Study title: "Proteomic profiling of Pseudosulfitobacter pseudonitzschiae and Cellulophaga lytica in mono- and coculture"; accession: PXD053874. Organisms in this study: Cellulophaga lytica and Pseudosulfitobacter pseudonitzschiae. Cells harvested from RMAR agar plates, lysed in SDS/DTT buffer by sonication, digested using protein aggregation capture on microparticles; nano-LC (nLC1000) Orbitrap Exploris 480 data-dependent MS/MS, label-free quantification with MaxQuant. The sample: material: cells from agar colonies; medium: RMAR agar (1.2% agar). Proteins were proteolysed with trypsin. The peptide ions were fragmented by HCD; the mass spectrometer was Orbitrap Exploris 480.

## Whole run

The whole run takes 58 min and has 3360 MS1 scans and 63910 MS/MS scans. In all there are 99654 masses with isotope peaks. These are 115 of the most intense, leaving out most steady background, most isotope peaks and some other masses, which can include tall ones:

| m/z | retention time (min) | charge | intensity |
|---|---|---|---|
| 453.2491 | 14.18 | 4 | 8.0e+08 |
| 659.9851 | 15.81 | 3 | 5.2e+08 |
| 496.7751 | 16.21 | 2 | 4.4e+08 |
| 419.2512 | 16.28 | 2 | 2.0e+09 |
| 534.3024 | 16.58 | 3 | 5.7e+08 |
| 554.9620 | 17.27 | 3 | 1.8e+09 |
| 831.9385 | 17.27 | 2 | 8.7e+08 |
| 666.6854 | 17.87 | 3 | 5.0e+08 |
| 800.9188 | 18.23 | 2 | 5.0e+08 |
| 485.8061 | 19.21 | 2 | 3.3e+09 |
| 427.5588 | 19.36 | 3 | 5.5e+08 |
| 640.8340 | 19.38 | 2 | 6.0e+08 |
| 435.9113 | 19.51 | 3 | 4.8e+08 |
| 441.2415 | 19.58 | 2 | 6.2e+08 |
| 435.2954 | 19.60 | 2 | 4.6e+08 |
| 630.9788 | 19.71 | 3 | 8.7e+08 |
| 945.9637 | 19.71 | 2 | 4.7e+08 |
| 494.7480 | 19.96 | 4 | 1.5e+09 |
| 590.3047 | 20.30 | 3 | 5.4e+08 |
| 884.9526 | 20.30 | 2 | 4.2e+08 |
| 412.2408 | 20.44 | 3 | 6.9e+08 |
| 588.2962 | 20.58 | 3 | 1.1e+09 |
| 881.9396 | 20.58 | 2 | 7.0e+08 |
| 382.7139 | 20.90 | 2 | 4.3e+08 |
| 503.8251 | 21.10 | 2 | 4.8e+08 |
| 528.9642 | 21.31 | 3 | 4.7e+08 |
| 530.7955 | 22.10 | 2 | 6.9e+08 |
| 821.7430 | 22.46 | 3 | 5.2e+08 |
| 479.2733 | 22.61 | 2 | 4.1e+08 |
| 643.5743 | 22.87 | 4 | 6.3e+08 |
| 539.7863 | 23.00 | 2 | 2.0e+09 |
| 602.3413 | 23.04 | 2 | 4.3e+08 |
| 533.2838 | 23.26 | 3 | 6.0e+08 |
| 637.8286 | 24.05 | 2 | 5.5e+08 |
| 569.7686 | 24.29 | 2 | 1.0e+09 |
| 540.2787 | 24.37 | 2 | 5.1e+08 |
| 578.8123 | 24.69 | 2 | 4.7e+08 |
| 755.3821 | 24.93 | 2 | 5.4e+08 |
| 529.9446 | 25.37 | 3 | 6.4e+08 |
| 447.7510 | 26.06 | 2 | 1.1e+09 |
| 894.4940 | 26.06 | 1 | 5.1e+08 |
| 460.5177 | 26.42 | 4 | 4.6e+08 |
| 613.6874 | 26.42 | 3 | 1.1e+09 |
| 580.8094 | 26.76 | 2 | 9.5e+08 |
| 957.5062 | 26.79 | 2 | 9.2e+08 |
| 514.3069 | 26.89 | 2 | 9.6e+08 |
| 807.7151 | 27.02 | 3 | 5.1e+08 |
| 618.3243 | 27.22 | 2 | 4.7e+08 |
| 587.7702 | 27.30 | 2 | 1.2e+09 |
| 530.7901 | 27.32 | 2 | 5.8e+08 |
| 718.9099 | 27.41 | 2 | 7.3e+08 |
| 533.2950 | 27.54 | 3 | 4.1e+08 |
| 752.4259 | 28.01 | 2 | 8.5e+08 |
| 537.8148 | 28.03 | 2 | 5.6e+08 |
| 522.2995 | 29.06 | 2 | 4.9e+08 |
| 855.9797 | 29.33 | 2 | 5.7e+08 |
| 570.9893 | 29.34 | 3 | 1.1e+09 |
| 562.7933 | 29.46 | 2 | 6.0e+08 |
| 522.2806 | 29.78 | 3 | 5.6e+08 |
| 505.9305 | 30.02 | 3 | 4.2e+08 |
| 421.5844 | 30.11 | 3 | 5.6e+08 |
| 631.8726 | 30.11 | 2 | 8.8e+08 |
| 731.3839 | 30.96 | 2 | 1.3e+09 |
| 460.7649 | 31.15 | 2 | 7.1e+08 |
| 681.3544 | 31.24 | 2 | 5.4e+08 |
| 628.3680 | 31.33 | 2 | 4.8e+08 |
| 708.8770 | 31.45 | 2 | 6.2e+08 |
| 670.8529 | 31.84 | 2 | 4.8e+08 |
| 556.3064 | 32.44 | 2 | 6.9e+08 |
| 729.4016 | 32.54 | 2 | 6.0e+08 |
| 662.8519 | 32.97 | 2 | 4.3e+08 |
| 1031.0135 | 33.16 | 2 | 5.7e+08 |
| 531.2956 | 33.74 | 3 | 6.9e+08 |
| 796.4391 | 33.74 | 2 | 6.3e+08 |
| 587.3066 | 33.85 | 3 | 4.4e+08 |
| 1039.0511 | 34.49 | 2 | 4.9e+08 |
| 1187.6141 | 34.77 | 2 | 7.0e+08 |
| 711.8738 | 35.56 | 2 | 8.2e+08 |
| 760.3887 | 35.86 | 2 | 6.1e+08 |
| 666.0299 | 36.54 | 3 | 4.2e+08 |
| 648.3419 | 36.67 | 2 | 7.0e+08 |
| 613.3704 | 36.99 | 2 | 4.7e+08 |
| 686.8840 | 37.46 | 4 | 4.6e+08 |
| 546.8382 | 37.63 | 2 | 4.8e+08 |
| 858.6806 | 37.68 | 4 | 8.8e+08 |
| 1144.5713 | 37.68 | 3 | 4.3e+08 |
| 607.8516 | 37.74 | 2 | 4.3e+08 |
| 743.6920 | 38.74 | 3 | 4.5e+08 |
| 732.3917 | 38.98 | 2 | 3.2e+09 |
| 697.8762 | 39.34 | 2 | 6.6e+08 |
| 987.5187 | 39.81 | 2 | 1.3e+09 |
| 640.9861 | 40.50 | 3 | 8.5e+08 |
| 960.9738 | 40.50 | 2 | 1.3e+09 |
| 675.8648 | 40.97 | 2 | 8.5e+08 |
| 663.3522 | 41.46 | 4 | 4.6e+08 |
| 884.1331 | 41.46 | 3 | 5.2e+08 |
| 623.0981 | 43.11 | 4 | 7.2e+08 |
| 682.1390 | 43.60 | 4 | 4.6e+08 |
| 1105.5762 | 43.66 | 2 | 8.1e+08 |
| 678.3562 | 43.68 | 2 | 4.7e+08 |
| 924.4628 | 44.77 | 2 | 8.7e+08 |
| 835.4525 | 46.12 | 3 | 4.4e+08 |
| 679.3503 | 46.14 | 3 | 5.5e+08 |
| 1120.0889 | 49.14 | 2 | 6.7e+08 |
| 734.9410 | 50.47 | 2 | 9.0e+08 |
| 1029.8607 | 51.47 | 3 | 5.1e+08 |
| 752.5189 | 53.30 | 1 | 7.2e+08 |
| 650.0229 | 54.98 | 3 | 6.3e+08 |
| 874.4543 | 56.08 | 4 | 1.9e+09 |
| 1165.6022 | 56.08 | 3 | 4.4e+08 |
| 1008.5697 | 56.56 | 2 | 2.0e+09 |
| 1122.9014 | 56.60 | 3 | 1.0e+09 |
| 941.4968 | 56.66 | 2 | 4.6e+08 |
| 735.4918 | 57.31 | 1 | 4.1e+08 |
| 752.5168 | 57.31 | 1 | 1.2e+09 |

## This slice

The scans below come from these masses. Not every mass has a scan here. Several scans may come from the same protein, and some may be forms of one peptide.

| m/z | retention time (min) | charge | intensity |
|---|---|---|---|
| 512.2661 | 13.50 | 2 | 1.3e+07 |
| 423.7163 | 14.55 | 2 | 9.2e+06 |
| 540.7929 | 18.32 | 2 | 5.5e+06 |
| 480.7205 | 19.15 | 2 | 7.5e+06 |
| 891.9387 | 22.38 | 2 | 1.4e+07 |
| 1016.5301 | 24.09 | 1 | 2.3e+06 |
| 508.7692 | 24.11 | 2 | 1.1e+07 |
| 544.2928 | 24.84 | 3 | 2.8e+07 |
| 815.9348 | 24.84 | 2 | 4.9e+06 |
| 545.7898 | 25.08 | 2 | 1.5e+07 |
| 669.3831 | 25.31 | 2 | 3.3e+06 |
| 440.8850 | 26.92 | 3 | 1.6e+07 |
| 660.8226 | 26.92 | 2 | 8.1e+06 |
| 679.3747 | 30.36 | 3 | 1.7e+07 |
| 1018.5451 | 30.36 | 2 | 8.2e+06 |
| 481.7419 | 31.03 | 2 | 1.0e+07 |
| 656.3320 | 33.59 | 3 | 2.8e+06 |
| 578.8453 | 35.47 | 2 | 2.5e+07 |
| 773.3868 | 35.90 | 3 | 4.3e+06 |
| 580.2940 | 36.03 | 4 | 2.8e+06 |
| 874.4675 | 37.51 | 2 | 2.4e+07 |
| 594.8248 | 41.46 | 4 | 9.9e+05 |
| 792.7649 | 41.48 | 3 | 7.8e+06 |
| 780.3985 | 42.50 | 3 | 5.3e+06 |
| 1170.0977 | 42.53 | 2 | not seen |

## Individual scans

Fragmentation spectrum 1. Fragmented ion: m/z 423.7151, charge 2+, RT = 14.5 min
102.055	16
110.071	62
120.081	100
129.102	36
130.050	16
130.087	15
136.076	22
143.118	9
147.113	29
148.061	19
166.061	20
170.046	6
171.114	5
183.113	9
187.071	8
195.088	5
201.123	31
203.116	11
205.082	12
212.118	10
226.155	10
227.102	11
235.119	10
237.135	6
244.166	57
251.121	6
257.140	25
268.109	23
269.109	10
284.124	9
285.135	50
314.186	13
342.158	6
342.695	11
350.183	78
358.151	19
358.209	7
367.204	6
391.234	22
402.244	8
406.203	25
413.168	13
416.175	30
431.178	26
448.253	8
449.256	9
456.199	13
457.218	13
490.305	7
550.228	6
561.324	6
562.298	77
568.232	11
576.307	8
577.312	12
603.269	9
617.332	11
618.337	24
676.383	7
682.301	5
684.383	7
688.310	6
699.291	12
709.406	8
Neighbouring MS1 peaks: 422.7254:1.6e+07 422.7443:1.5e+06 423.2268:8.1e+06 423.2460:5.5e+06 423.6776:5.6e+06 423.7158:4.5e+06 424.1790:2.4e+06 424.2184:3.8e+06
Interpreted peaks: {"y(1)": 147.113, "y(2)": 244.166, "y(3)": 358.209, "y(5)": 562.298, "y(6)++": 350.183, "b(2)": 285.135, "b(3)": 342.158, "b(5)": 603.269, "y(1)-H2O": 129.102, "y(1)-NH3": 130.087, "y(2)-H2O": 226.155, "a(2)": 257.140, "int HG": 195.088, "int HGFN": 456.199, "imm H": 110.071, "imm F": 120.081}
Suggested sequence: FHGFNPK
Chance of being right: 90%
From: Kynureninase (kynU, F0RAN9)
Probably co-isolated: YGHVPFK (2+, m/z 424.23): b(3) 358.151, y(3) 391.234, b(4) 457.218, y(4) 490.305, y(6) 684.383

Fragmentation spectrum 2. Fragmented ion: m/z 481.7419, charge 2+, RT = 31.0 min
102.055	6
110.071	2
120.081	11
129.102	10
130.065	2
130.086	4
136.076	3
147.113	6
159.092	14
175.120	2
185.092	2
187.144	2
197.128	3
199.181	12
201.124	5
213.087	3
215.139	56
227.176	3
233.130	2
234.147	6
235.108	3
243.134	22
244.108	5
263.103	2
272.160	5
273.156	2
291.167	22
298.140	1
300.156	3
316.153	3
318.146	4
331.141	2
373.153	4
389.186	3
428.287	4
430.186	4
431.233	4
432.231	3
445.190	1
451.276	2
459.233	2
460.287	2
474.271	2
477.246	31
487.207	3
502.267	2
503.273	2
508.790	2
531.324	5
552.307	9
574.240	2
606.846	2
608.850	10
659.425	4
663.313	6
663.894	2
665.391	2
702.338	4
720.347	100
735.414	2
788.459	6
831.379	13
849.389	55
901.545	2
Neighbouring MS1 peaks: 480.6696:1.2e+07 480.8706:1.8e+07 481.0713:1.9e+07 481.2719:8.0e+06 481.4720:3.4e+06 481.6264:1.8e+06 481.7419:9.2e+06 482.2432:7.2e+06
Interpreted peaks: {"y(1)": 147.113, "y(2)": 234.147, "y(3)": 291.167, "y(4)": 477.246, "y(6)": 720.347, "y(7)": 849.389, "b(2)": 243.134, "b(3)": 300.156, "y(1)-H2O": 129.102, "y(1)-NH3": 130.086, "y(3)-H2O": 273.156, "y(4)-H2O": 459.233, "y(6)-H2O": 702.338, "y(7)-H2O": 831.379, "a(2)": 215.139, "a(3)": 272.160, "int GW": 244.108, "int WGS": 331.141, "int EGW": 373.153, "int GWW": 430.186, "int GWWG": 487.207, "imm E": 102.055, "imm W": 159.092}
Suggested sequence: LEGWWGSK
Chance of being right: 99%
From: Kynureninase (kynU, F0RAN9)

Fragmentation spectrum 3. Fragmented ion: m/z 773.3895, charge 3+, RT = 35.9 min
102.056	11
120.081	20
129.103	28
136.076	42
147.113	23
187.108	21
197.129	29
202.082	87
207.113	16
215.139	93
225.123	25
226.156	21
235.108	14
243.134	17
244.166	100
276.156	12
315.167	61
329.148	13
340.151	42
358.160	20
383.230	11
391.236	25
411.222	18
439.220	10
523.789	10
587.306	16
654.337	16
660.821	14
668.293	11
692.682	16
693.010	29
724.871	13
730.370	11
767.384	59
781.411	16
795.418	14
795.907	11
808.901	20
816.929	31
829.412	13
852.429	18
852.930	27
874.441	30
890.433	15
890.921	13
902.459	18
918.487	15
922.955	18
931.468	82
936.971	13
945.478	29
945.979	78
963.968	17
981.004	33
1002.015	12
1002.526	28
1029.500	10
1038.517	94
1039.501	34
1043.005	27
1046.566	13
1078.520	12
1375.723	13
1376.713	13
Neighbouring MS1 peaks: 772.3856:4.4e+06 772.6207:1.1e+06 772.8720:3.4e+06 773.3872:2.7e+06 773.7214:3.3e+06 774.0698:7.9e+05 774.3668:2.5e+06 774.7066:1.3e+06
Interpreted peaks: {"y(1)": 147.113, "y(2)": 244.166, "y(3)": 391.236, "y(10)++": 660.821, "y(11)++": 724.871, "y(12)++": 781.411, "y(13)++": 816.929, "y(14)++": 874.441, "y(15)++": 931.468, "y(16)++": 981.004, "y(16)+++": 654.337, "y(17)++": 1038.517, "y(17)+++": 692.682, "y(18)+++": 730.370, "b(2)": 243.134, "b(3)": 358.160, "y(1)-H2O": 129.103, "y(2)-H2O": 226.156, "y(15)-NH3++": 922.955, "b(2)-H2O": 225.123, "b(3)-H2O": 340.151, "b(4)-H2O": 439.220, "b(6)-H2O": 668.293, "a(1)": 102.056, "a(2)": 215.139, "prec-H2O+++": 767.384, "int DVN": 329.148, "imm F": 120.081, "imm Y": 136.076}
Suggested sequence: ELDVNDALKGYRDQFYFPK
Chance of being right: 99%
From: Kynureninase (kynU, F0RAN9)

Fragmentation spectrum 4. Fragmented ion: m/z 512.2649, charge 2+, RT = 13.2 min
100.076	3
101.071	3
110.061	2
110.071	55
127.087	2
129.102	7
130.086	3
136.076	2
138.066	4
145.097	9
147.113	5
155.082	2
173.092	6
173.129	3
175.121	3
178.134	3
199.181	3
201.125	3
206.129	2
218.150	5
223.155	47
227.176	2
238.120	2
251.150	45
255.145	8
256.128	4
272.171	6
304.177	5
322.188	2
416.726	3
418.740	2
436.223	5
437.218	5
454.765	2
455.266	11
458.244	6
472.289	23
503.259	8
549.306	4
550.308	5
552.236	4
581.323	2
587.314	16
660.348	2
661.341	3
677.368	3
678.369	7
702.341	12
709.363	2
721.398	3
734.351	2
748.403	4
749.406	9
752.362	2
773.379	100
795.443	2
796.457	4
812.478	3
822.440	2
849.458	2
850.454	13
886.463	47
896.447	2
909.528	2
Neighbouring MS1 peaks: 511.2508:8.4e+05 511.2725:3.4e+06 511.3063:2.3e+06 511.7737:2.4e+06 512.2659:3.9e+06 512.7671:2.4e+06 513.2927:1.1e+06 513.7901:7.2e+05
Interpreted peaks: {"y(1)": 175.121, "y(2)": 272.171, "y(4)": 472.289, "y(5)": 587.314, "y(6)": 702.341, "y(7)": 773.379, "y(8)": 886.463, "b(2)": 251.150, "b(3)": 322.188, "b(4)": 437.218, "b(5)": 552.236, "b(7)": 752.362, "y(2)-NH3": 255.145, "y(4)-NH3": 455.266, "b(3)-H2O": 304.177, "b(7)-H2O": 734.351, "a(2)": 223.155, "prec-H2O++": 503.259, "int SI-CO": 173.129, "int SI": 201.125, "imm H": 110.071}
Suggested sequence: HLADDSIPR
Chance of being right: 99%
From: Kynureninase (kynU, F0RAN9)
Probably co-isolated: ATTAQISMAK (2+, m/z 511.27): y(1) 147.113, b(2) 173.092, y(2) 218.150, y(4) 436.223, y(5) 549.306, y(6) 677.368, y(7) 748.403

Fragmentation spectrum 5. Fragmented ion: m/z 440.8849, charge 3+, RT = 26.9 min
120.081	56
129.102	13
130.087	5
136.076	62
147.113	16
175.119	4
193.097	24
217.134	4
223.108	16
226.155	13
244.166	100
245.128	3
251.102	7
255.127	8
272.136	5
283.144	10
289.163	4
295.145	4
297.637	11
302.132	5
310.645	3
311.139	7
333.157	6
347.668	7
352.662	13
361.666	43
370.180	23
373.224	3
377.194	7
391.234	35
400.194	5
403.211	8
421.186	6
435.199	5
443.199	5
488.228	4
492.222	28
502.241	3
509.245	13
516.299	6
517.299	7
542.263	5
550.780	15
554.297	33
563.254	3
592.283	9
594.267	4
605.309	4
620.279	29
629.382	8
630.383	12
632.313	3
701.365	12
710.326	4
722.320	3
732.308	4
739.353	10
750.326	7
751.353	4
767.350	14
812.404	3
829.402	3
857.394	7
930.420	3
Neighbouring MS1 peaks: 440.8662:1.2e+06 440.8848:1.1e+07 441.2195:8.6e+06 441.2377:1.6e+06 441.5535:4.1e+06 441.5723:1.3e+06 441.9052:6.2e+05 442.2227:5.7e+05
Against scan 3, the neutral mass is about 997.51 Da lighter. Recurring here: that scan's y(1), y(2) and y(3).
Interpreted peaks: {"y(1)": 147.113, "y(2)": 244.166, "y(3)": 391.234, "y(4)": 554.297, "y(5)": 701.365, "y(8)++": 550.780, "y(9)++": 632.313, "b(3)": 377.194, "b(4)": 492.222, "b(5)": 620.279, "b(5)++": 310.645, "b(6)": 767.350, "y(1)-H2O": 129.102, "y(1)-NH3": 130.087, "y(2)-H2O": 226.155, "y(3)-H2O": 373.224, "y(6)-NH3": 812.404, "y(8)-NH3++": 542.263, "b(5)-NH3++": 302.132, "b(6)-NH3": 750.326, "a(2)": 193.097, "a(5)": 592.283, "a(6)": 739.353, "int FP-CO": 217.134, "int FP": 245.128, "int RD": 272.136, "int FY-CO": 283.144, "int FY": 311.139, "int RDQ": 400.194, "int YRD": 435.199, "int YRDQ": 563.254, "imm F": 120.081, "imm Y": 136.076}
Suggested sequence: GYRDQFYFPK
Chance of being right: 99%
From: Kynureninase (kynU, F0RAN9)

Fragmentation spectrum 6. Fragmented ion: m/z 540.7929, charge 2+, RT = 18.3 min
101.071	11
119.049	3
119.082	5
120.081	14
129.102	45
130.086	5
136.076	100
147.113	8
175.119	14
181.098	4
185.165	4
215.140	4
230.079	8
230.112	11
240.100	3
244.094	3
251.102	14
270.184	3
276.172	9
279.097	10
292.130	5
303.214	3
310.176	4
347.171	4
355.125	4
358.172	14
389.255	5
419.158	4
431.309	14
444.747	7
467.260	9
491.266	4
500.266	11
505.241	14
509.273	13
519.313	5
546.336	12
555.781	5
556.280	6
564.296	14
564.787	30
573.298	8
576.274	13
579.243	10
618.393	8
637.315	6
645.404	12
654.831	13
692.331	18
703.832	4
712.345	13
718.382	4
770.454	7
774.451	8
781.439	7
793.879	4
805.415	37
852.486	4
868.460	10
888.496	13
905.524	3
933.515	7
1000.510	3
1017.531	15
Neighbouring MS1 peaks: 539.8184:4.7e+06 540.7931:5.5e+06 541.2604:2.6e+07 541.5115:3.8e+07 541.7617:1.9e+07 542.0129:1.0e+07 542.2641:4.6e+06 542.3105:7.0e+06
Interpreted peaks: {"y(1)": 147.113, "y(4)": 579.243, "y(5)": 692.331, "y(7)": 933.515, "y(7)++": 467.260, "b(2)": 276.172, "b(3)": 389.255, "b(6)": 805.415, "y(1)-H2O": 129.102, "y(1)-NH3": 130.086, "imm F": 120.081}
Suggested sequence: FKIIC[+71.0371]EEK
Chance of being right: 90%
From: Kynureninase (kynU, F0RAN9)
Probably co-isolated: TQQFAYDYQENEVDKKR (4+, m/z 541.26): y(1) 175.119, b(2) 230.112, y(2) 303.214, b(3) 358.172, y(3) 431.309, b(4) 505.241, y(4) 546.336, y(5) 645.404, y(6) 774.451, y(7) 888.496, y(8) 1017.531

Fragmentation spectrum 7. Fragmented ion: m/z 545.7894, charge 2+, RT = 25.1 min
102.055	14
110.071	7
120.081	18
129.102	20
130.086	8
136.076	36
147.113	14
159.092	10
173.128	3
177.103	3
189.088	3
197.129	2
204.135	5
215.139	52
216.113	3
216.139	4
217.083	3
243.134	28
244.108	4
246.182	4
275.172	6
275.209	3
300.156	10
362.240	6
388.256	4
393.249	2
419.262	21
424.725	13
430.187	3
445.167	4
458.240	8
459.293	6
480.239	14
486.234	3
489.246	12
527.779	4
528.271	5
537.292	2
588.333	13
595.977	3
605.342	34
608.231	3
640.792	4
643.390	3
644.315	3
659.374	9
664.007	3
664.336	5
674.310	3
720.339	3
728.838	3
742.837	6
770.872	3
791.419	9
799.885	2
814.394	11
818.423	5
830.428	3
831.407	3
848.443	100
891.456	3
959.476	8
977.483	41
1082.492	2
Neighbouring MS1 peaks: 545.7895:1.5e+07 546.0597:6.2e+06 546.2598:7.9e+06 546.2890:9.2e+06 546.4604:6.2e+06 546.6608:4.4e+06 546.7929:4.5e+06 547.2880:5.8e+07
Relative to scan 2, this peptide measures about 128.10 Da heavier. The peaks in common include scan 2's b(2), b(3) and y(1). Shifted by that mass: that scan's y(2) to 362.240 (y(3) here), y(3) to 419.262 (y(4) here), y(4) to 605.342 (y(5) here), y(6) to 848.443 (y(7) here), y(7) to 977.483 (y(8) here).
Interpreted peaks: {"y(1)": 147.113, "y(2)": 275.209, "y(3)": 362.240, "y(4)": 419.262, "y(5)": 605.342, "y(6)": 791.419, "y(7)": 848.443, "y(7)++": 424.725, "y(8)": 977.483, "y(8)++": 489.246, "b(2)": 243.134, "b(3)": 300.156, "b(4)": 486.234, "y(1)-H2O": 129.102, "y(1)-NH3": 130.086, "y(7)-H2O": 830.428, "y(8)-H2O": 959.476, "y(8)-H2O++": 480.239, "a(2)": 215.139, "a(4)": 458.240, "int GW-CO": 216.113, "int GW": 244.108, "int GWW": 430.187, "imm E": 102.055, "imm W": 159.092}
Suggested sequence: LEGWWGSKK
Chance of being right: 99%
From: Kynureninase (kynU, F0RAN9)
Probably co-isolated: AKAEVEADYAEALAGK (3+, m/z 545.95): y(2) 204.135, y(3) 275.172, y(4) 388.256, y(5) 459.293, y(6) 588.333, y(7) 659.374, b(8) 814.394

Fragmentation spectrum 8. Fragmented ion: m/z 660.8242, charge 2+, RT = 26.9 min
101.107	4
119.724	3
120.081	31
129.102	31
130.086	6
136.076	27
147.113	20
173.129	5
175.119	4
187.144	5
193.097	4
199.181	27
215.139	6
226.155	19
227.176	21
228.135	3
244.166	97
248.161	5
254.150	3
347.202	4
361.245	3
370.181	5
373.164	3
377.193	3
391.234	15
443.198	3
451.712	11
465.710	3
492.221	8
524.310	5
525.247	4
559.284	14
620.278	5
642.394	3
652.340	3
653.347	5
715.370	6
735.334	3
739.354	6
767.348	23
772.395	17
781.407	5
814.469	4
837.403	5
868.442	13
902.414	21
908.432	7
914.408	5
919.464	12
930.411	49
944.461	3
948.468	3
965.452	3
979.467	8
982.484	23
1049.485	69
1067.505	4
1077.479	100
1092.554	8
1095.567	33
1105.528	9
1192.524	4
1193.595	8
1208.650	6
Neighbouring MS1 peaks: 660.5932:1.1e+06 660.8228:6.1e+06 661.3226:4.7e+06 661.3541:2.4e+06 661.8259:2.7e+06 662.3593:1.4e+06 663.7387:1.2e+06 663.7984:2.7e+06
The same neutral mass as scan 5, in a different charge state and at about the same time. Shared peaks include scan 5's b(3), b(4), b(5), b(6), y(1), y(2) and y(3).
Interpreted peaks: {"y(1)": 147.113, "y(2)": 244.166, "y(3)": 391.234, "b(3)": 377.193, "b(4)": 492.221, "b(5)": 620.278, "b(6)": 767.348, "b(7)": 930.411, "b(7)++": 465.710, "b(8)": 1077.479, "y(1)-H2O": 129.102, "y(1)-NH3": 130.086, "y(2)-H2O": 226.155, "a(2)": 193.097, "a(6)": 739.354, "a(7)": 902.414, "a(8)": 1049.485, "imm K": 101.107, "imm F": 120.081, "imm Y": 136.076}
Suggested sequence: GYRDQFYFPK
Chance of being right: 99%
From: Kynureninase (kynU, F0RAN9)
Probably co-isolated: ILLNSQEYITK (2+, m/z 661.38): b(2) 227.176, y(2) 248.161, y(3) 361.245, y(4) 524.310, y(5) 653.347, y(6) 781.407, y(7) 868.442, y(8) 982.484, y(9) 1095.567, y(10) 1208.650

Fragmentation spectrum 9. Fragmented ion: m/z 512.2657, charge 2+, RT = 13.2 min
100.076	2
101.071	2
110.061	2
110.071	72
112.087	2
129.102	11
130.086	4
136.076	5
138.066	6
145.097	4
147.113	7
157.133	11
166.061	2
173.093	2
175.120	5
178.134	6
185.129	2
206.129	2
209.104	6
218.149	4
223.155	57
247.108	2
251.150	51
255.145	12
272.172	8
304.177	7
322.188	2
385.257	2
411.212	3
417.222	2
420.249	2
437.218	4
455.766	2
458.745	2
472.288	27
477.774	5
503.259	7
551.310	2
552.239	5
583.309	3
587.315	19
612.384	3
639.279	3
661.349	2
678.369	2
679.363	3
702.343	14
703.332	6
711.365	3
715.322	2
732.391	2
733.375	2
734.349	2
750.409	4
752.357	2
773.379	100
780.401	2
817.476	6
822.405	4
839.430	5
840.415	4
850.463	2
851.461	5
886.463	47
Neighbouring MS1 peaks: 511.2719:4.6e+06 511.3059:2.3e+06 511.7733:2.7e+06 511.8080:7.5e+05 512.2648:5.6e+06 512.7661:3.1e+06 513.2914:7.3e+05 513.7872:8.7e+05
Same precursor as scan 4 and at about the same time. Recurring here: scan 4's b(7), y(1), y(2), y(4), y(5), y(6), y(7) and y(8).
Interpreted peaks: {"y(1)": 175.120, "y(2)": 272.172, "y(3)": 385.257, "y(4)": 472.288, "y(5)": 587.315, "y(6)": 702.343, "y(7)": 773.379, "y(8)": 886.463, "b(2)": 251.150, "b(3)": 322.188, "b(4)": 437.218, "b(5)": 552.239, "b(6)": 639.279, "b(7)": 752.357, "y(2)-NH3": 255.145, "b(3)-H2O": 304.177, "b(7)-H2O": 734.349, "a(2)": 223.155, "prec-H2O++": 503.259, "int LA-CO": 157.133, "int LA": 185.129, "imm H": 110.071, "imm R-NH3": 112.087}
Suggested sequence: HLADDSIPR
Chance of being right: 99%
From: Kynureninase (kynU, F0RAN9)

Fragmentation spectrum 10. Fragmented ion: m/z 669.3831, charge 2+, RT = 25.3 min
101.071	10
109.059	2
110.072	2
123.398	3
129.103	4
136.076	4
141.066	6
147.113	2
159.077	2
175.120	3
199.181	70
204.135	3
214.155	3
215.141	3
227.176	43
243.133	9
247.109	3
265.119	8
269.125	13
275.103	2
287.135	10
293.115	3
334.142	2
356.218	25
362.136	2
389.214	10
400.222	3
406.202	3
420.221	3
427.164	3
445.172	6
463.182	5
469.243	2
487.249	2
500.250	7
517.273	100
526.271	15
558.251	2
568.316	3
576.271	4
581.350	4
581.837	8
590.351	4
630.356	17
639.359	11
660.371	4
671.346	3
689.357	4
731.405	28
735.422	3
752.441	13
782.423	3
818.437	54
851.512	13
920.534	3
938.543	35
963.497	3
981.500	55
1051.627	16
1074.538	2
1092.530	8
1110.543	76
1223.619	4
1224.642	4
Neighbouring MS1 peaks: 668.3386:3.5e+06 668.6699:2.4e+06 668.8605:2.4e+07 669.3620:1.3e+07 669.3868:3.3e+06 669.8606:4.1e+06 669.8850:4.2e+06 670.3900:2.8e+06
Interpreted peaks: {"y(1)": 147.113, "y(2)": 204.135, "y(4)": 389.214, "y(5)": 526.271, "y(6)": 639.359, "y(7)": 752.441, "y(8)": 851.512, "y(9)": 938.543, "y(10)": 1051.627, "y(11)++": 590.351, "b(2)": 159.077, "b(3)": 287.135, "b(4)": 400.222, "b(5)": 487.249, "y(1)-H2O": 129.103, "y(7)-NH3": 735.422, "y(9)-H2O": 920.534, "y(11)-NH3++": 581.837, "b(2)-H2O": 141.066, "b(3)-H2O": 269.125, "b(5)-H2O": 469.243, "b(6)-H2O": 568.316, "prec-H2O++": 660.371, "imm Q": 101.071, "imm H": 110.072}
Suggested sequence: GTQLSVLLHGQGK
Chance of being right: 99%
From: Kynureninase (kynU, F0RAN9)
Probably co-isolated: IIEYSTIPGTSR (2+, m/z 668.86): y(1) 175.120, b(2) 227.176, b(3) 356.218, y(4) 420.221, y(5) 517.273, y(6) 630.356, y(7) 731.405, y(8) 818.437, y(9) 981.500, y(10) 1110.543

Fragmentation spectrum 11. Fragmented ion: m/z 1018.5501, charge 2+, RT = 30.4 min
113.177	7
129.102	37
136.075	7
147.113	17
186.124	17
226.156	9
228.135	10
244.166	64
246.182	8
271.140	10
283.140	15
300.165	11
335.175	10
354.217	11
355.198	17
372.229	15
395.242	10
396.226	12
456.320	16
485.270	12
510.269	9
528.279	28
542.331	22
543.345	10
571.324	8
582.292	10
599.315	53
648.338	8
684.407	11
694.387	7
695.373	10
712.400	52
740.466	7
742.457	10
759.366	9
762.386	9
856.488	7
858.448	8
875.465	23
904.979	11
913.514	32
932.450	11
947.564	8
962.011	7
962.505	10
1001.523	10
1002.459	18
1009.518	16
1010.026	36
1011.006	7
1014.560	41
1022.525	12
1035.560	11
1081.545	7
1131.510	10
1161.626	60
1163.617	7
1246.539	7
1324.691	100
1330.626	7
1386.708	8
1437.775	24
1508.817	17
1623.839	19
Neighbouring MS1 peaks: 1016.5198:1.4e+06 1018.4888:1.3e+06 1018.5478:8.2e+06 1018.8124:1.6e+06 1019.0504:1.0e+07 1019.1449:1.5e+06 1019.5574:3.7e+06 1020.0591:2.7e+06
Interpreted peaks: {"y(1)": 147.113, "y(2)": 244.166, "y(3)": 372.229, "y(5)": 542.331, "y(8)": 856.488, "y(9)": 913.514, "y(10)": 1014.560, "y(11)": 1161.626, "y(12)": 1324.691, "y(13)": 1437.775, "y(14)": 1508.817, "y(15)": 1623.839, "y(17)++": 904.979, "y(18)++": 962.011, "b(2)": 228.135, "b(5)": 528.279, "b(6)": 599.315, "b(7)": 712.400, "b(8)": 875.465, "b(9)": 1022.525, "y(1)-H2O": 129.102, "y(2)-H2O": 226.156, "y(3)-H2O": 354.217, "y(3)-NH3": 355.198, "b(4)-H2O": 395.242, "b(4)-NH3": 396.226, "b(5)-H2O": 510.269, "b(6)-NH3": 582.292, "b(7)-H2O": 694.387, "b(7)-NH3": 695.373, "a(6)": 571.324, "a(7)": 684.407, "prec-NH3++": 1010.026, "int GK": 186.124, "int NGK": 300.165, "imm Y": 136.075, "y(18)++ iso1": 962.505}
Suggested sequence: INGKDAIYFTGNSLGLQPK
Chance of being right: 99%
From: Kynureninase (kynU, F0RAN9)

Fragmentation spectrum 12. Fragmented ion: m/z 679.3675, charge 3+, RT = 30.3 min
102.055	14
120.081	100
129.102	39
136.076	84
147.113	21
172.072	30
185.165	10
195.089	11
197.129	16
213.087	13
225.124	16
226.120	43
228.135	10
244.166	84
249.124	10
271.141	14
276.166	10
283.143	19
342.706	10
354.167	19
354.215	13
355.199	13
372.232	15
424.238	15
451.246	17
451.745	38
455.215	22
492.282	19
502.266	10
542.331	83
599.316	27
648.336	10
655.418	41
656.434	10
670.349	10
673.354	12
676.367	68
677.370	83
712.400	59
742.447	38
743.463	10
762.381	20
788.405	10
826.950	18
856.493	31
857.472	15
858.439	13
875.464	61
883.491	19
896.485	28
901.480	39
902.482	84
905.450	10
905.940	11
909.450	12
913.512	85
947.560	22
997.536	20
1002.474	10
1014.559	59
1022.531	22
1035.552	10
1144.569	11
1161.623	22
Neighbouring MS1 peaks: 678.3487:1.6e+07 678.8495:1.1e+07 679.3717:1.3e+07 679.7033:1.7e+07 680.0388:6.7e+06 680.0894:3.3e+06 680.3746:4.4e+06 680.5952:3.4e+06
The same neutral mass as scan 11, at another charge and at about the same time. Shared peaks include scan 11's b(9), y(1), y(2), y(5), y(8), y(9), y(10) and y(11).
Interpreted peaks: {"y(1)": 147.113, "y(2)": 244.166, "y(5)": 542.331, "y(6)": 655.418, "y(7)": 742.447, "y(8)": 856.493, "y(9)": 913.512, "y(10)": 1014.559, "y(11)": 1161.623, "b(2)": 228.135, "b(6)": 599.316, "b(7)": 712.400, "b(8)": 875.464, "b(9)": 1022.531, "y(1)-H2O": 129.102, "y(3)-H2O": 354.215, "y(3)-NH3": 355.199, "y(9)-NH3": 896.485, "y(10)-NH3": 997.536, "b(8)-NH3": 858.439, "int NG": 172.072, "int QP": 226.120, "int FT": 249.124, "imm F": 120.081, "imm Y": 136.076}
Suggested sequence: INGKDAIYFTGNSLGLQPK
Chance of being right: 99%
From: Kynureninase (kynU, F0RAN9)

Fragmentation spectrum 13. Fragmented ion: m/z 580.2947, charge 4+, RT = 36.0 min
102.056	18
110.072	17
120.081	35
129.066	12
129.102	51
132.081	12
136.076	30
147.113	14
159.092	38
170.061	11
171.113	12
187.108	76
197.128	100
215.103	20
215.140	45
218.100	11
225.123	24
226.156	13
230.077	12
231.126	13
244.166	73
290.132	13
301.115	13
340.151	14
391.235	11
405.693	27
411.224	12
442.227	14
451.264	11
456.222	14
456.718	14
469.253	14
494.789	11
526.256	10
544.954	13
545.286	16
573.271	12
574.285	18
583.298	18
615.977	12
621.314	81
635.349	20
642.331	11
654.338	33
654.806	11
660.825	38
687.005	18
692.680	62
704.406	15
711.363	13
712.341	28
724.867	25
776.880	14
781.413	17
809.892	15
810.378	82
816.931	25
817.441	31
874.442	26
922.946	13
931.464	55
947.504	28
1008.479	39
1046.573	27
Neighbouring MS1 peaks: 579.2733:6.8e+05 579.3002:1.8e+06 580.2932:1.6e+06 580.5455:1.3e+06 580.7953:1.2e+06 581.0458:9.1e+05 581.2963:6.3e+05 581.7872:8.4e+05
Same neutral mass as scan 3, at another charge and at about the same time. Recurring here: that scan's y(10)++, y(11)++, y(12)++, y(13)++, y(14)++, y(15)++, y(16)+++ and y(17)+++.
Interpreted peaks: {"y(1)": 147.113, "y(2)": 244.166, "y(3)": 391.235, "y(10)++": 660.825, "y(11)++": 724.867, "y(12)++": 781.413, "y(13)++": 816.931, "y(13)+++": 544.954, "y(14)++": 874.442, "y(14)+++": 583.298, "y(15)++": 931.464, "y(15)+++": 621.314, "y(16)+++": 654.338, "y(17)+++": 692.680, "y(1)-H2O": 129.102, "y(2)-H2O": 226.156, "y(15)-NH3++": 922.946, "b(2)-H2O": 225.123, "b(3)-H2O": 340.151, "a(1)": 102.056, "a(2)": 215.140, "int DV-CO": 187.108, "int DV": 215.103, "int ND": 230.077, "int NDA": 301.115, "int LDVN": 442.227, "imm F": 120.081, "imm Y": 136.076, "y(13)+++ iso1": 545.286}
Suggested sequence: ELDVNDALKGYRDQFYFPK
Chance of being right: 99%
From: Kynureninase (kynU, F0RAN9)

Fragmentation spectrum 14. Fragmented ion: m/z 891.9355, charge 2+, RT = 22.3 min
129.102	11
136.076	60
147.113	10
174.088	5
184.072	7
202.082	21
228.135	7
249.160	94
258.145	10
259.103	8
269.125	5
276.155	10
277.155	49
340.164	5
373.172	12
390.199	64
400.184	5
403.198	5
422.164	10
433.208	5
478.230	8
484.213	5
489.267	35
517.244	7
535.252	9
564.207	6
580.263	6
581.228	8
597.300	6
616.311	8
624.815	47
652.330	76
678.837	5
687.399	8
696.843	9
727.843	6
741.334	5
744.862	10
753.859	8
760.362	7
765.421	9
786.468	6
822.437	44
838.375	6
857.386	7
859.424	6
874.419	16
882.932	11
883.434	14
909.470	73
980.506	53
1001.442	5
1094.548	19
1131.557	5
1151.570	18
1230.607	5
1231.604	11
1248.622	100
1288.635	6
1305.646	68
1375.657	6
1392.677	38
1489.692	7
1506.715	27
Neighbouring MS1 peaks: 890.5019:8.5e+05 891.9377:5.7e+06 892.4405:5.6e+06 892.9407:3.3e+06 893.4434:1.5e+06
Interpreted peaks: {"y(1)": 147.113, "y(2)": 276.155, "y(3)": 390.199, "y(4)": 489.267, "y(5)": 652.330, "y(6)": 765.421, "y(7)": 822.437, "y(8)": 909.470, "y(9)": 980.506, "y(10)": 1094.548, "y(11)": 1151.570, "y(12)": 1248.622, "y(12)++": 624.815, "y(13)": 1305.646, "y(14)": 1392.677, "y(14)++": 696.843, "y(15)": 1506.715, "y(15)++": 753.859, "b(2)": 277.155, "b(4)": 478.230, "b(5)": 535.252, "y(1)-H2O": 129.102, "y(2)-H2O": 258.145, "y(3)-NH3": 373.172, "y(12)-H2O": 1230.607, "y(12)-NH3": 1231.604, "y(15)-H2O++": 744.862, "b(5)-H2O": 517.244, "b(9)-NH3": 857.386, "b(11)-NH3": 1001.442, "b(14)-H2O": 1375.657, "a(2)": 249.160, "prec-H2O++": 882.932, "int NS-CO": 174.088, "int NS-H2O": 184.072, "int NS": 202.082, "int IN": 228.135, "int NSG": 259.103, "int PGN": 269.125, "int PGNA": 340.164, "int PGNASG": 484.213, "imm Y": 136.076, "prec-H2O++ iso1": 883.434}
Suggested sequence: YINSGPGNASGIYVNEK
Chance of being right: 99%
From: Kynureninase (kynU, F0RAN9)

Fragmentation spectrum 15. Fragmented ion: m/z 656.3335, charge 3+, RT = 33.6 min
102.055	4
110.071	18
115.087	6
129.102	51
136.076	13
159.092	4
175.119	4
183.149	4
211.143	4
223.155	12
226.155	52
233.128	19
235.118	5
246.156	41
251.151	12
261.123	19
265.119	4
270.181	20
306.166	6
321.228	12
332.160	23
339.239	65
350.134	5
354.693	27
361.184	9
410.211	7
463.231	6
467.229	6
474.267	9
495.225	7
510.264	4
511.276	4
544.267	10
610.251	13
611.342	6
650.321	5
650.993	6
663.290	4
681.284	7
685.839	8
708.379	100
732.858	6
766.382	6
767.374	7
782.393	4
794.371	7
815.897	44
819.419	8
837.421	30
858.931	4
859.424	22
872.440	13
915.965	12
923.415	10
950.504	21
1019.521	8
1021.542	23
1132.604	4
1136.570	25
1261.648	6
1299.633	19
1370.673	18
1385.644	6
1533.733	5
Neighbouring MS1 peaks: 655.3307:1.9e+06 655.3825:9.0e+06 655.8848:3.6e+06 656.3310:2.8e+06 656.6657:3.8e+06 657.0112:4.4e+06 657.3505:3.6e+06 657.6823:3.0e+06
Interpreted peaks: {"y(5)++": 332.160, "y(12)++": 708.379, "y(15)++": 858.931, "b(2)": 251.151, "y(1)-H2O": 129.102, "a(2)": 223.155, "prec-H2O+++": 650.321, "imm E": 102.055, "imm H": 110.071, "imm W": 159.092}
Suggested sequence: HLADDSIPRLEGWWGSK
Chance of being right: 60%
From: Kynureninase (kynU, F0RAN9), if the peptide is right

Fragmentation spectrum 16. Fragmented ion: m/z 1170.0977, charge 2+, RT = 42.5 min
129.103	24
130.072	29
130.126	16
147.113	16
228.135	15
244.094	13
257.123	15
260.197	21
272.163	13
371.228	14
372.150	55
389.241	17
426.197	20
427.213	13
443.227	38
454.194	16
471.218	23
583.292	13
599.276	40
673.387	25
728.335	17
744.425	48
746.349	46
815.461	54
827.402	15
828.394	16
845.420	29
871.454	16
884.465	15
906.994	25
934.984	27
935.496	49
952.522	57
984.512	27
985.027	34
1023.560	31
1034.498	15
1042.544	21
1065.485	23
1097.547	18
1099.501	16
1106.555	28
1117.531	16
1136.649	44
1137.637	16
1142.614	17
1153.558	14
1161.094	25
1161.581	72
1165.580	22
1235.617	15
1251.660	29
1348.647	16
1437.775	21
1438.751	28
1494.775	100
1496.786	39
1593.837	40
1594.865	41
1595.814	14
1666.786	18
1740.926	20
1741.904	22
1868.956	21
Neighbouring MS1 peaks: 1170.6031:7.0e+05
Interpreted peaks: {"y(1)": 147.113, "y(2)": 260.197, "y(3)": 389.241, "y(6)": 673.387, "y(7)": 744.425, "y(8)": 815.461, "y(9)": 952.522, "y(10)": 1023.560, "y(11)": 1136.649, "y(12)": 1251.660, "y(13)": 1437.775, "y(14)": 1494.775, "y(15)": 1593.837, "y(16)": 1740.926, "y(18)": 1868.956, "y(18)++": 934.984, "y(19)++": 984.512, "b(3)": 257.123, "b(4)": 372.150, "b(5)": 471.218, "b(7)": 599.276, "b(8)": 746.349, "b(9)": 845.420, "b(17)": 1666.786, "y(1)-H2O": 129.103, "y(3)-H2O": 371.228, "y(9)-NH3": 935.496, "y(21)-NH3++": 1097.547, "b(5)-NH3": 454.194, "b(8)-H2O": 728.335, "b(9)-H2O": 827.402, "b(9)-NH3": 828.394, "a(5)": 443.227, "prec-H2O++": 1161.094, "prec-NH3++": 1161.581, "int NI": 228.135, "int QD": 244.094}
Suggested sequence: AGQDVGAFVGWDLAHAAGNIELK
Chance of being right: 99%
From: Kynureninase (kynU, F0RAN9)

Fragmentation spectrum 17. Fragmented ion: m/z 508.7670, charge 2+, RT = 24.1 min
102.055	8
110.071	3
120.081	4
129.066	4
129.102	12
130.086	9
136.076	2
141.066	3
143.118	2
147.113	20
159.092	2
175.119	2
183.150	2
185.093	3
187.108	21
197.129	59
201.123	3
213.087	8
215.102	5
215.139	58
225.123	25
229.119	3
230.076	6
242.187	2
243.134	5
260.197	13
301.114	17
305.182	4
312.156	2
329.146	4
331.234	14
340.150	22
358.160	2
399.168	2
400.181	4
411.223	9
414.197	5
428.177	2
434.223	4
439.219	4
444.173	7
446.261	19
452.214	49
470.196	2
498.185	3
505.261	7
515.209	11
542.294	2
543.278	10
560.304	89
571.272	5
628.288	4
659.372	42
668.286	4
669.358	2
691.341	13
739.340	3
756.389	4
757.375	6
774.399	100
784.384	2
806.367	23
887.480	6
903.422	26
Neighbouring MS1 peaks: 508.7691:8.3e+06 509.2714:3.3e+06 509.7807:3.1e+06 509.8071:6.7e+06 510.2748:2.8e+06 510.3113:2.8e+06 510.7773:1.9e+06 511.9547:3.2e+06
Relative to scan 3, the neutral mass is about 1301.63 Da lighter. Recurring here: scan 3's b(2), b(3) and y(1).
Interpreted peaks: {"y(1)": 147.113, "y(2)": 260.197, "y(3)": 331.234, "y(4)": 446.261, "y(5)": 560.304, "y(6)": 659.372, "y(7)": 774.399, "y(8)": 887.480, "b(2)": 243.134, "b(3)": 358.160, "b(5)": 571.272, "y(1)-H2O": 129.102, "y(1)-NH3": 130.086, "y(2)-H2O": 242.187, "y(5)-H2O": 542.294, "y(5)-NH3": 543.278, "y(7)-H2O": 756.389, "y(7)-NH3": 757.375, "b(2)-H2O": 225.123, "b(3)-H2O": 340.150, "b(4)-H2O": 439.219, "b(6)-H2O": 668.286, "a(1)": 102.055, "a(2)": 215.139, "int DV-CO": 187.108, "int LD-CO": 201.123, "int DV": 215.102, "int LD": 229.119, "int ND": 230.076, "int NDA": 301.114, "int DVN": 329.146, "int VNDA": 400.181, "int NDAL": 414.197, "int DVND": 444.173}
Suggested sequence: ELDVNDALK
Chance of being right: 99%
From: Kynureninase (kynU, F0RAN9)

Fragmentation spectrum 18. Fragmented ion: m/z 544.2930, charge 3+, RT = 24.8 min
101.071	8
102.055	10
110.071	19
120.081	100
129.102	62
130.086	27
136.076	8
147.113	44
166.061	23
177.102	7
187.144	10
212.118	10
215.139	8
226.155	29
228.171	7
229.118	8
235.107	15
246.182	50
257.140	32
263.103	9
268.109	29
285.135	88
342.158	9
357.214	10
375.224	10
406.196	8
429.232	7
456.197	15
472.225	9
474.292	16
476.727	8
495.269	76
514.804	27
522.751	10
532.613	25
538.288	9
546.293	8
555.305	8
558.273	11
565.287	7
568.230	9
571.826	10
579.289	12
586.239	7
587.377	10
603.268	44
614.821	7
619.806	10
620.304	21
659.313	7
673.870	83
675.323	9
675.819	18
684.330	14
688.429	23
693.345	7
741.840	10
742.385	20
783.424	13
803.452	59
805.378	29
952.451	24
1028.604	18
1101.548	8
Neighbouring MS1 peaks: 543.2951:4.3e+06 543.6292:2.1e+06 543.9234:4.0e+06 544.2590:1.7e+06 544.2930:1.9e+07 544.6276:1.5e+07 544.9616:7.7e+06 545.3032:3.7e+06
Relative to scan 1, this peptide measures about 784.44 Da heavier. Recurring here: scan 1's b(2), b(3), b(5) and y(1). Shifted by that mass: scan 1's y(2) to 1028.604 (y(9) here).
Interpreted peaks: {"y(1)": 147.113, "y(2)": 246.182, "y(3)": 375.224, "y(4)": 474.292, "y(5)": 587.377, "y(6)": 688.429, "y(7)": 803.452, "y(9)": 1028.604, "y(9)++": 514.804, "y(10)++": 571.826, "y(12)++": 673.870, "y(13)+++": 495.269, "b(2)": 285.135, "b(3)": 342.158, "b(5)": 603.268, "b(8)++": 472.225, "b(9)++": 522.751, "b(10)++": 579.289, "b(12)++": 693.345, "y(1)-H2O": 129.102, "y(1)-NH3": 130.086, "y(2)-H2O": 228.171, "y(3)-H2O": 357.214, "b(5)-NH3": 586.239, "b(7)-NH3++": 406.196, "a(2)": 257.140, "prec-H2O+++": 538.288, "int TI-CO": 187.144, "int TI": 215.139, "int PK": 226.155, "int VE": 229.118, "int DTIV": 429.232, "int HGFN": 456.197, "imm E": 102.055, "imm H": 110.071, "imm F": 120.081}
Suggested sequence: FHGFNPKDTIVEVK
Chance of being right: 99%
From: Kynureninase (kynU, F0RAN9)

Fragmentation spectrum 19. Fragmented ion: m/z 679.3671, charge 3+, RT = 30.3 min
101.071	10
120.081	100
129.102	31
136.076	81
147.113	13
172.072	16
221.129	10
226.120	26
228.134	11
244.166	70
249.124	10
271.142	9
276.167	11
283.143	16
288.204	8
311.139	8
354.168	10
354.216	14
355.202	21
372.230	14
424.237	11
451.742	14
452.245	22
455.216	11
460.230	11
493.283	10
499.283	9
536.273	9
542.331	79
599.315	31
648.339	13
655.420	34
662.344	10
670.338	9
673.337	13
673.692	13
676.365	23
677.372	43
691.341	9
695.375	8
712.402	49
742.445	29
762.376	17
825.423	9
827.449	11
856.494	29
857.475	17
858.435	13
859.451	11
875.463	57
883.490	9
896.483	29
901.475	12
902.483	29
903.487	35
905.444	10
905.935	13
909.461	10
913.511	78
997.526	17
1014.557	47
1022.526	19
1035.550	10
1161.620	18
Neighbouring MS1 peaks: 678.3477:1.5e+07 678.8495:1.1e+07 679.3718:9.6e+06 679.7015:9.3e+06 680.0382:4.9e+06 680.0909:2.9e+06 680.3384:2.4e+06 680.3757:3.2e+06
The same precursor as scan 12 and at about the same time. The peaks in common include that scan's y(2), y(5), y(6), y(7), y(8), y(9), y(10) and y(11).
Interpreted peaks: {"y(1)": 147.113, "y(2)": 244.166, "y(3)": 372.230, "y(5)": 542.331, "y(6)": 655.420, "y(7)": 742.445, "y(8)": 856.494, "y(9)": 913.511, "y(10)": 1014.557, "y(11)": 1161.620, "b(2)": 228.134, "b(6)": 599.315, "b(7)": 712.402, "b(8)": 875.463, "b(9)": 1022.526, "b(13)++": 691.341, "y(1)-H2O": 129.102, "y(3)-H2O": 354.216, "y(3)-NH3": 355.202, "y(9)-NH3": 896.483, "y(10)-NH3": 997.526, "b(7)-NH3": 695.375, "b(8)-NH3": 858.435, "prec-NH3+++": 673.692, "int NG": 172.072, "int FT-CO": 221.129, "int QP": 226.120, "int FT": 249.124, "int YF-CO": 283.143, "int YF": 311.139, "imm Q": 101.071, "imm F": 120.081, "imm Y": 136.076}
Suggested sequence: INGKDAIYFTGNSLGLQPK
Chance of being right: 99%
From: Kynureninase (kynU, F0RAN9)

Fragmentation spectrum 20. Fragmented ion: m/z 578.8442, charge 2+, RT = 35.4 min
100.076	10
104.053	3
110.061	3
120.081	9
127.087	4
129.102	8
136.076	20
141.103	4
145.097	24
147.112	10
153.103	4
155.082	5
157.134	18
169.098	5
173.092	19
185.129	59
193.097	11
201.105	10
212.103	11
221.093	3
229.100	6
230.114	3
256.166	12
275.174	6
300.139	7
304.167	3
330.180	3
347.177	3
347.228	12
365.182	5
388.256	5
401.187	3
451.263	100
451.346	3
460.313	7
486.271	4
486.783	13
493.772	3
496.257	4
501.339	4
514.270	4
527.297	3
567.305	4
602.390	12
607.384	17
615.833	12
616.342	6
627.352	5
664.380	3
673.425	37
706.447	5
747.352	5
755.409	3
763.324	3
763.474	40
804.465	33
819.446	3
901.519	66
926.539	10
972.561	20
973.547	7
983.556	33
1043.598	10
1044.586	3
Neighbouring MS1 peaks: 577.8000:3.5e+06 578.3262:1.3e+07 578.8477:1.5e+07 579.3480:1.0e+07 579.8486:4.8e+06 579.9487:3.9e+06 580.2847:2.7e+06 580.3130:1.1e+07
Interpreted peaks: {"y(1)": 147.112, "y(3)": 275.174, "y(4)": 388.256, "y(5)": 501.339, "y(6)": 602.390, "y(7)": 673.425, "y(8)": 804.465, "y(9)": 901.519, "y(9)++": 451.263, "y(10)": 972.561, "y(10)++": 486.783, "y(11)": 1043.598, "b(2)": 185.129, "b(3)": 256.166, "y(1)-H2O": 129.102, "a(2)": 157.134, "int AP-CO": 141.103, "int AP": 169.098, "int PM-CO": 201.105, "int PM": 229.100, "int APM": 300.139, "int PMAT": 401.187, "int PMATL": 514.270, "int PMATLL": 627.352, "imm M": 104.053}
Suggested sequence: LAAPMATLLGAK
Chance of being right: 99%
From: Kynureninase (kynU, F0RAN9)
Probably co-isolated: ATGYGVFLSIK (2+, m/z 578.33): b(2) 173.092, b(3) 230.114, y(3) 347.228, y(4) 460.313, y(5) 607.384, y(6) 706.447, y(7) 763.474, y(8) 926.539, y(9) 983.556

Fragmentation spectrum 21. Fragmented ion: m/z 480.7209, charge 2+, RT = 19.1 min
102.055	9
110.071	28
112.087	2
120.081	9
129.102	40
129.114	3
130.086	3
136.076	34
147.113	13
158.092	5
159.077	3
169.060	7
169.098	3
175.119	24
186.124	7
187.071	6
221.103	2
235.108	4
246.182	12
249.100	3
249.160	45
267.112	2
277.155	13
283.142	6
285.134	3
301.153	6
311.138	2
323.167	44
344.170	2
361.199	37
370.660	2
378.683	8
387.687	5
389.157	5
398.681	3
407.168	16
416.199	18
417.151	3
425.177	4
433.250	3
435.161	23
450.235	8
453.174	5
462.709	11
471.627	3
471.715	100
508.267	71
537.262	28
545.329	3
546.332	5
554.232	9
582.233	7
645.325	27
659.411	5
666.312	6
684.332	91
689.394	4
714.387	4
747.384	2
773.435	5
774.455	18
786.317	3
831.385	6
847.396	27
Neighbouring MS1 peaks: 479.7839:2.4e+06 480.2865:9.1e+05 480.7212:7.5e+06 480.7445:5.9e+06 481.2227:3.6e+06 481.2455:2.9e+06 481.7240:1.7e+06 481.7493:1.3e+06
Interpreted peaks: {"y(1)": 175.119, "y(2)": 361.199, "y(3)": 508.267, "y(4)": 645.325, "y(4)++": 323.167, "y(5)++": 387.687, "y(6)": 831.385, "y(6)++": 416.199, "b(2)": 187.071, "b(4)": 453.174, "b(6)": 786.317, "y(1)-NH3": 158.092, "y(2)-NH3": 344.170, "y(5)-H2O++": 378.683, "b(2)-H2O": 169.060, "b(4)-H2O": 435.161, "b(5)-H2O": 582.233, "a(1)": 102.055, "a(2)": 159.077, "a(4)": 425.177, "prec-H2O++": 471.715, "int HF": 285.134, "imm H": 110.071, "imm R-NH3": 112.087, "imm F": 120.081, "imm R": 129.114}
Suggested sequence: EGEHFWR
Chance of being right: 99%
From: Kynureninase (kynU, F0RAN9)

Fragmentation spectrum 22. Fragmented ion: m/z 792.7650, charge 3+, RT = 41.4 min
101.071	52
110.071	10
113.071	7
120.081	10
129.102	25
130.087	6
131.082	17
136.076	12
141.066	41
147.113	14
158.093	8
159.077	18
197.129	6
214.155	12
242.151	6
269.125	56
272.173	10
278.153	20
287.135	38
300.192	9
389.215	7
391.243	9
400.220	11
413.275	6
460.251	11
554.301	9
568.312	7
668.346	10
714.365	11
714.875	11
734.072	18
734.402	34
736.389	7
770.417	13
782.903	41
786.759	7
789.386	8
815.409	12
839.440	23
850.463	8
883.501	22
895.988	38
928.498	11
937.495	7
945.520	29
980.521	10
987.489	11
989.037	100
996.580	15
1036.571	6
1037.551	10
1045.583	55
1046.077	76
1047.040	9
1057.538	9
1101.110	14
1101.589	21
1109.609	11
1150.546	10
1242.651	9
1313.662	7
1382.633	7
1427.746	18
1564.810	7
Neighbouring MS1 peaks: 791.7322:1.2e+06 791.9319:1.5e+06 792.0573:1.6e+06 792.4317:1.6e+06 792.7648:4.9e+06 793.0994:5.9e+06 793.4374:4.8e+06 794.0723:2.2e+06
Against scan 10, the neutral mass is about 1038.52 Da heavier. Shared peaks include scan 10's b(2), b(3), b(4) and y(1). Moved by the same mass, divided by the ion's charge: that scan's y(2) to 1242.651 (y(10) here), y(4) to 1427.746 (y(12) here), y(5) to 1564.810 (y(13) here), y(11)++ to 1109.609 (y(19)++ here).
Interpreted peaks: {"y(1)": 147.113, "y(2)": 278.153, "y(3)": 391.243, "y(4)": 554.301, "y(5)": 668.346, "y(6)": 815.409, "y(7)": 928.498, "y(8)": 1057.538, "y(10)": 1242.651, "y(12)": 1427.746, "y(12)++": 714.365, "y(13)": 1564.810, "y(13)++": 782.903, "y(14)++": 839.440, "y(15)++": 895.988, "y(16)++": 945.520, "y(17)++": 989.037, "y(18)++": 1045.583, "y(19)++": 1109.609, "b(2)": 159.077, "b(3)": 287.135, "b(4)": 400.220, "y(1)-H2O": 129.102, "y(1)-NH3": 130.087, "y(17)-NH3++": 980.521, "y(18)-H2O++": 1036.571, "y(19)-NH3++": 1101.110, "b(2)-H2O": 141.066, "b(3)-H2O": 269.125, "b(6)-H2O": 568.312, "a(2)": 131.082, "prec-H2O+++": 786.759, "int QL-CO": 214.155, "int QL": 242.151, "int LSV": 300.192, "int LSVL": 413.275, "imm Q": 101.071, "imm H": 110.071, "imm F": 120.081, "imm Y": 136.076, "y(18)++ iso1": 1046.077}
Suggested sequence: GTQLSVLLHGQGKELFNYLMK
Chance of being right: 99%
From: Kynureninase (kynU, F0RAN9)
Probably co-isolated: GRDILNTLIMTYNDNAIANQK (3+, m/z 793.41): y(3) 389.215, y(4) 460.251, b(7) 770.417, b(8) 883.501, y(9) 987.489, b(9) 996.580, y(10) 1150.546, y(12) 1382.633

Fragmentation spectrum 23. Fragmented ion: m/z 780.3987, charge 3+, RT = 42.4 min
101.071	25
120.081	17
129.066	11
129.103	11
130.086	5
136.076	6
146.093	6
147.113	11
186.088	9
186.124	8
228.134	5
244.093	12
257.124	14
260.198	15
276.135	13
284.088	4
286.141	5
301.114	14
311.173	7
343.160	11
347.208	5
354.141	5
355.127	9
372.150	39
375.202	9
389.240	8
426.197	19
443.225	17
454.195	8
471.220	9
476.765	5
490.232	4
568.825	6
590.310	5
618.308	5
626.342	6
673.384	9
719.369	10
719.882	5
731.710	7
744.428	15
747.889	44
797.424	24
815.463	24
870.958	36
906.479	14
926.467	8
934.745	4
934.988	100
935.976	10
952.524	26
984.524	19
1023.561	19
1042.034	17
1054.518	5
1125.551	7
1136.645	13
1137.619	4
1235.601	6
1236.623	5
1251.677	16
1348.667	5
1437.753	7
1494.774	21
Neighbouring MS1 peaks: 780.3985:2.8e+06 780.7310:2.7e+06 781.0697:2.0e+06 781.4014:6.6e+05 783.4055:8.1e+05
The same neutral mass as scan 16, at another charge and at about the same time. Recurring here: scan 16's y(9), y(10), y(11), y(12), y(13), y(14), y(18)++ and y(19)++.
Interpreted peaks: {"y(1)": 147.113, "y(2)": 260.198, "y(3)": 389.240, "y(6)": 673.384, "y(7)": 744.428, "y(8)": 815.463, "y(9)": 952.524, "y(9)++": 476.765, "y(10)": 1023.561, "y(11)": 1136.645, "y(11)++": 568.825, "y(12)": 1251.677, "y(12)++": 626.342, "y(13)": 1437.753, "y(14)": 1494.774, "y(14)++": 747.889, "y(15)++": 797.424, "y(16)++": 870.958, "y(17)++": 906.479, "y(18)++": 934.988, "y(19)++": 984.524, "y(20)++": 1042.034, "b(2)": 129.066, "b(3)": 257.124, "b(4)": 372.150, "b(5)": 471.220, "y(1)-H2O": 129.103, "y(1)-NH3": 130.086, "y(18)-NH3++": 926.467, "b(4)-H2O": 354.141, "b(4)-NH3": 355.127, "b(5)-NH3": 454.195, "a(2)": 101.071, "a(5)": 443.225, "int GQ": 186.088, "int NI": 228.134, "int QD": 244.093, "int GAF": 276.135, "int GQD": 301.114, "int QDV": 343.160, "int VGAF": 375.202, "imm F": 120.081}
Suggested sequence: AGQDVGAFVGWDLAHAAGNIELK
Chance of being right: 99%
From: Kynureninase (kynU, F0RAN9)

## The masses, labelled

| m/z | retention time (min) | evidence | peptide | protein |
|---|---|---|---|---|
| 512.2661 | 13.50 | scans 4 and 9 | HLADDSIPR | kynU |
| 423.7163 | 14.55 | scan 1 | FHGFNPK | kynU |
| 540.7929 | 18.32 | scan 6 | FKIIC[+71.0371]EEK | kynU |
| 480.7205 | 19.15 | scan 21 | EGEHFWR | kynU |
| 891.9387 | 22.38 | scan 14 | YINSGPGNASGIYVNEK | kynU |
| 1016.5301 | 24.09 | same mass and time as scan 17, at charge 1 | ELDVNDALK | kynU |
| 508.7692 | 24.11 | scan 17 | ELDVNDALK | kynU |
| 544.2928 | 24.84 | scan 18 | FHGFNPKDTIVEVK | kynU |
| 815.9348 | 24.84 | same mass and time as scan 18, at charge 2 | FHGFNPKDTIVEVK | kynU |
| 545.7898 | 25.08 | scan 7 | LEGWWGSKK | kynU |
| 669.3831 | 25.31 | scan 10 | GTQLSVLLHGQGK | kynU |
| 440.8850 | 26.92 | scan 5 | GYRDQFYFPK | kynU |
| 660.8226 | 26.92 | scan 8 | GYRDQFYFPK | kynU |
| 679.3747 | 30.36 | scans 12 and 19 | INGKDAIYFTGNSLGLQPK | kynU |
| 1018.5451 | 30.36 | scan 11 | INGKDAIYFTGNSLGLQPK | kynU |
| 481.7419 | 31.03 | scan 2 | LEGWWGSK | kynU |
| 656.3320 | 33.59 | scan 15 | HLADDSIPRLEGWWGSK (uncertain) | kynU, if the peptide is right |
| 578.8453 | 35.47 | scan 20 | LAAPMATLLGAK | kynU |
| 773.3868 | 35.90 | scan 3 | ELDVNDALKGYRDQFYFPK | kynU |
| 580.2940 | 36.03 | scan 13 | ELDVNDALKGYRDQFYFPK | kynU |
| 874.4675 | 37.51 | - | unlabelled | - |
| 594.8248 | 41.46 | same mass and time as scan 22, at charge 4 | GTQLSVLLHGQGKELFNYLMK | kynU |
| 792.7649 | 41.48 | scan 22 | GTQLSVLLHGQGKELFNYLMK | kynU |
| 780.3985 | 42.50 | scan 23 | AGQDVGAFVGWDLAHAAGNIELK | kynU |
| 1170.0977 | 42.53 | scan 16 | AGQDVGAFVGWDLAHAAGNIELK | kynU |

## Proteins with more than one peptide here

- Scans 1, 2, 3, 4, 5, 6, 7, 8, 9, 10, 11, 12, 13, 14, 16, 17, 18, 19, 20, 21, 22 and 23: 16 peptides of Kynureninase (kynU, F0RAN9). These scans cover residues 12-49, 84-95, 124-131, 146-159, 162-168, 207-229, 245-279 and 362-382 of its 424 residues. Scan 15 may belong here too.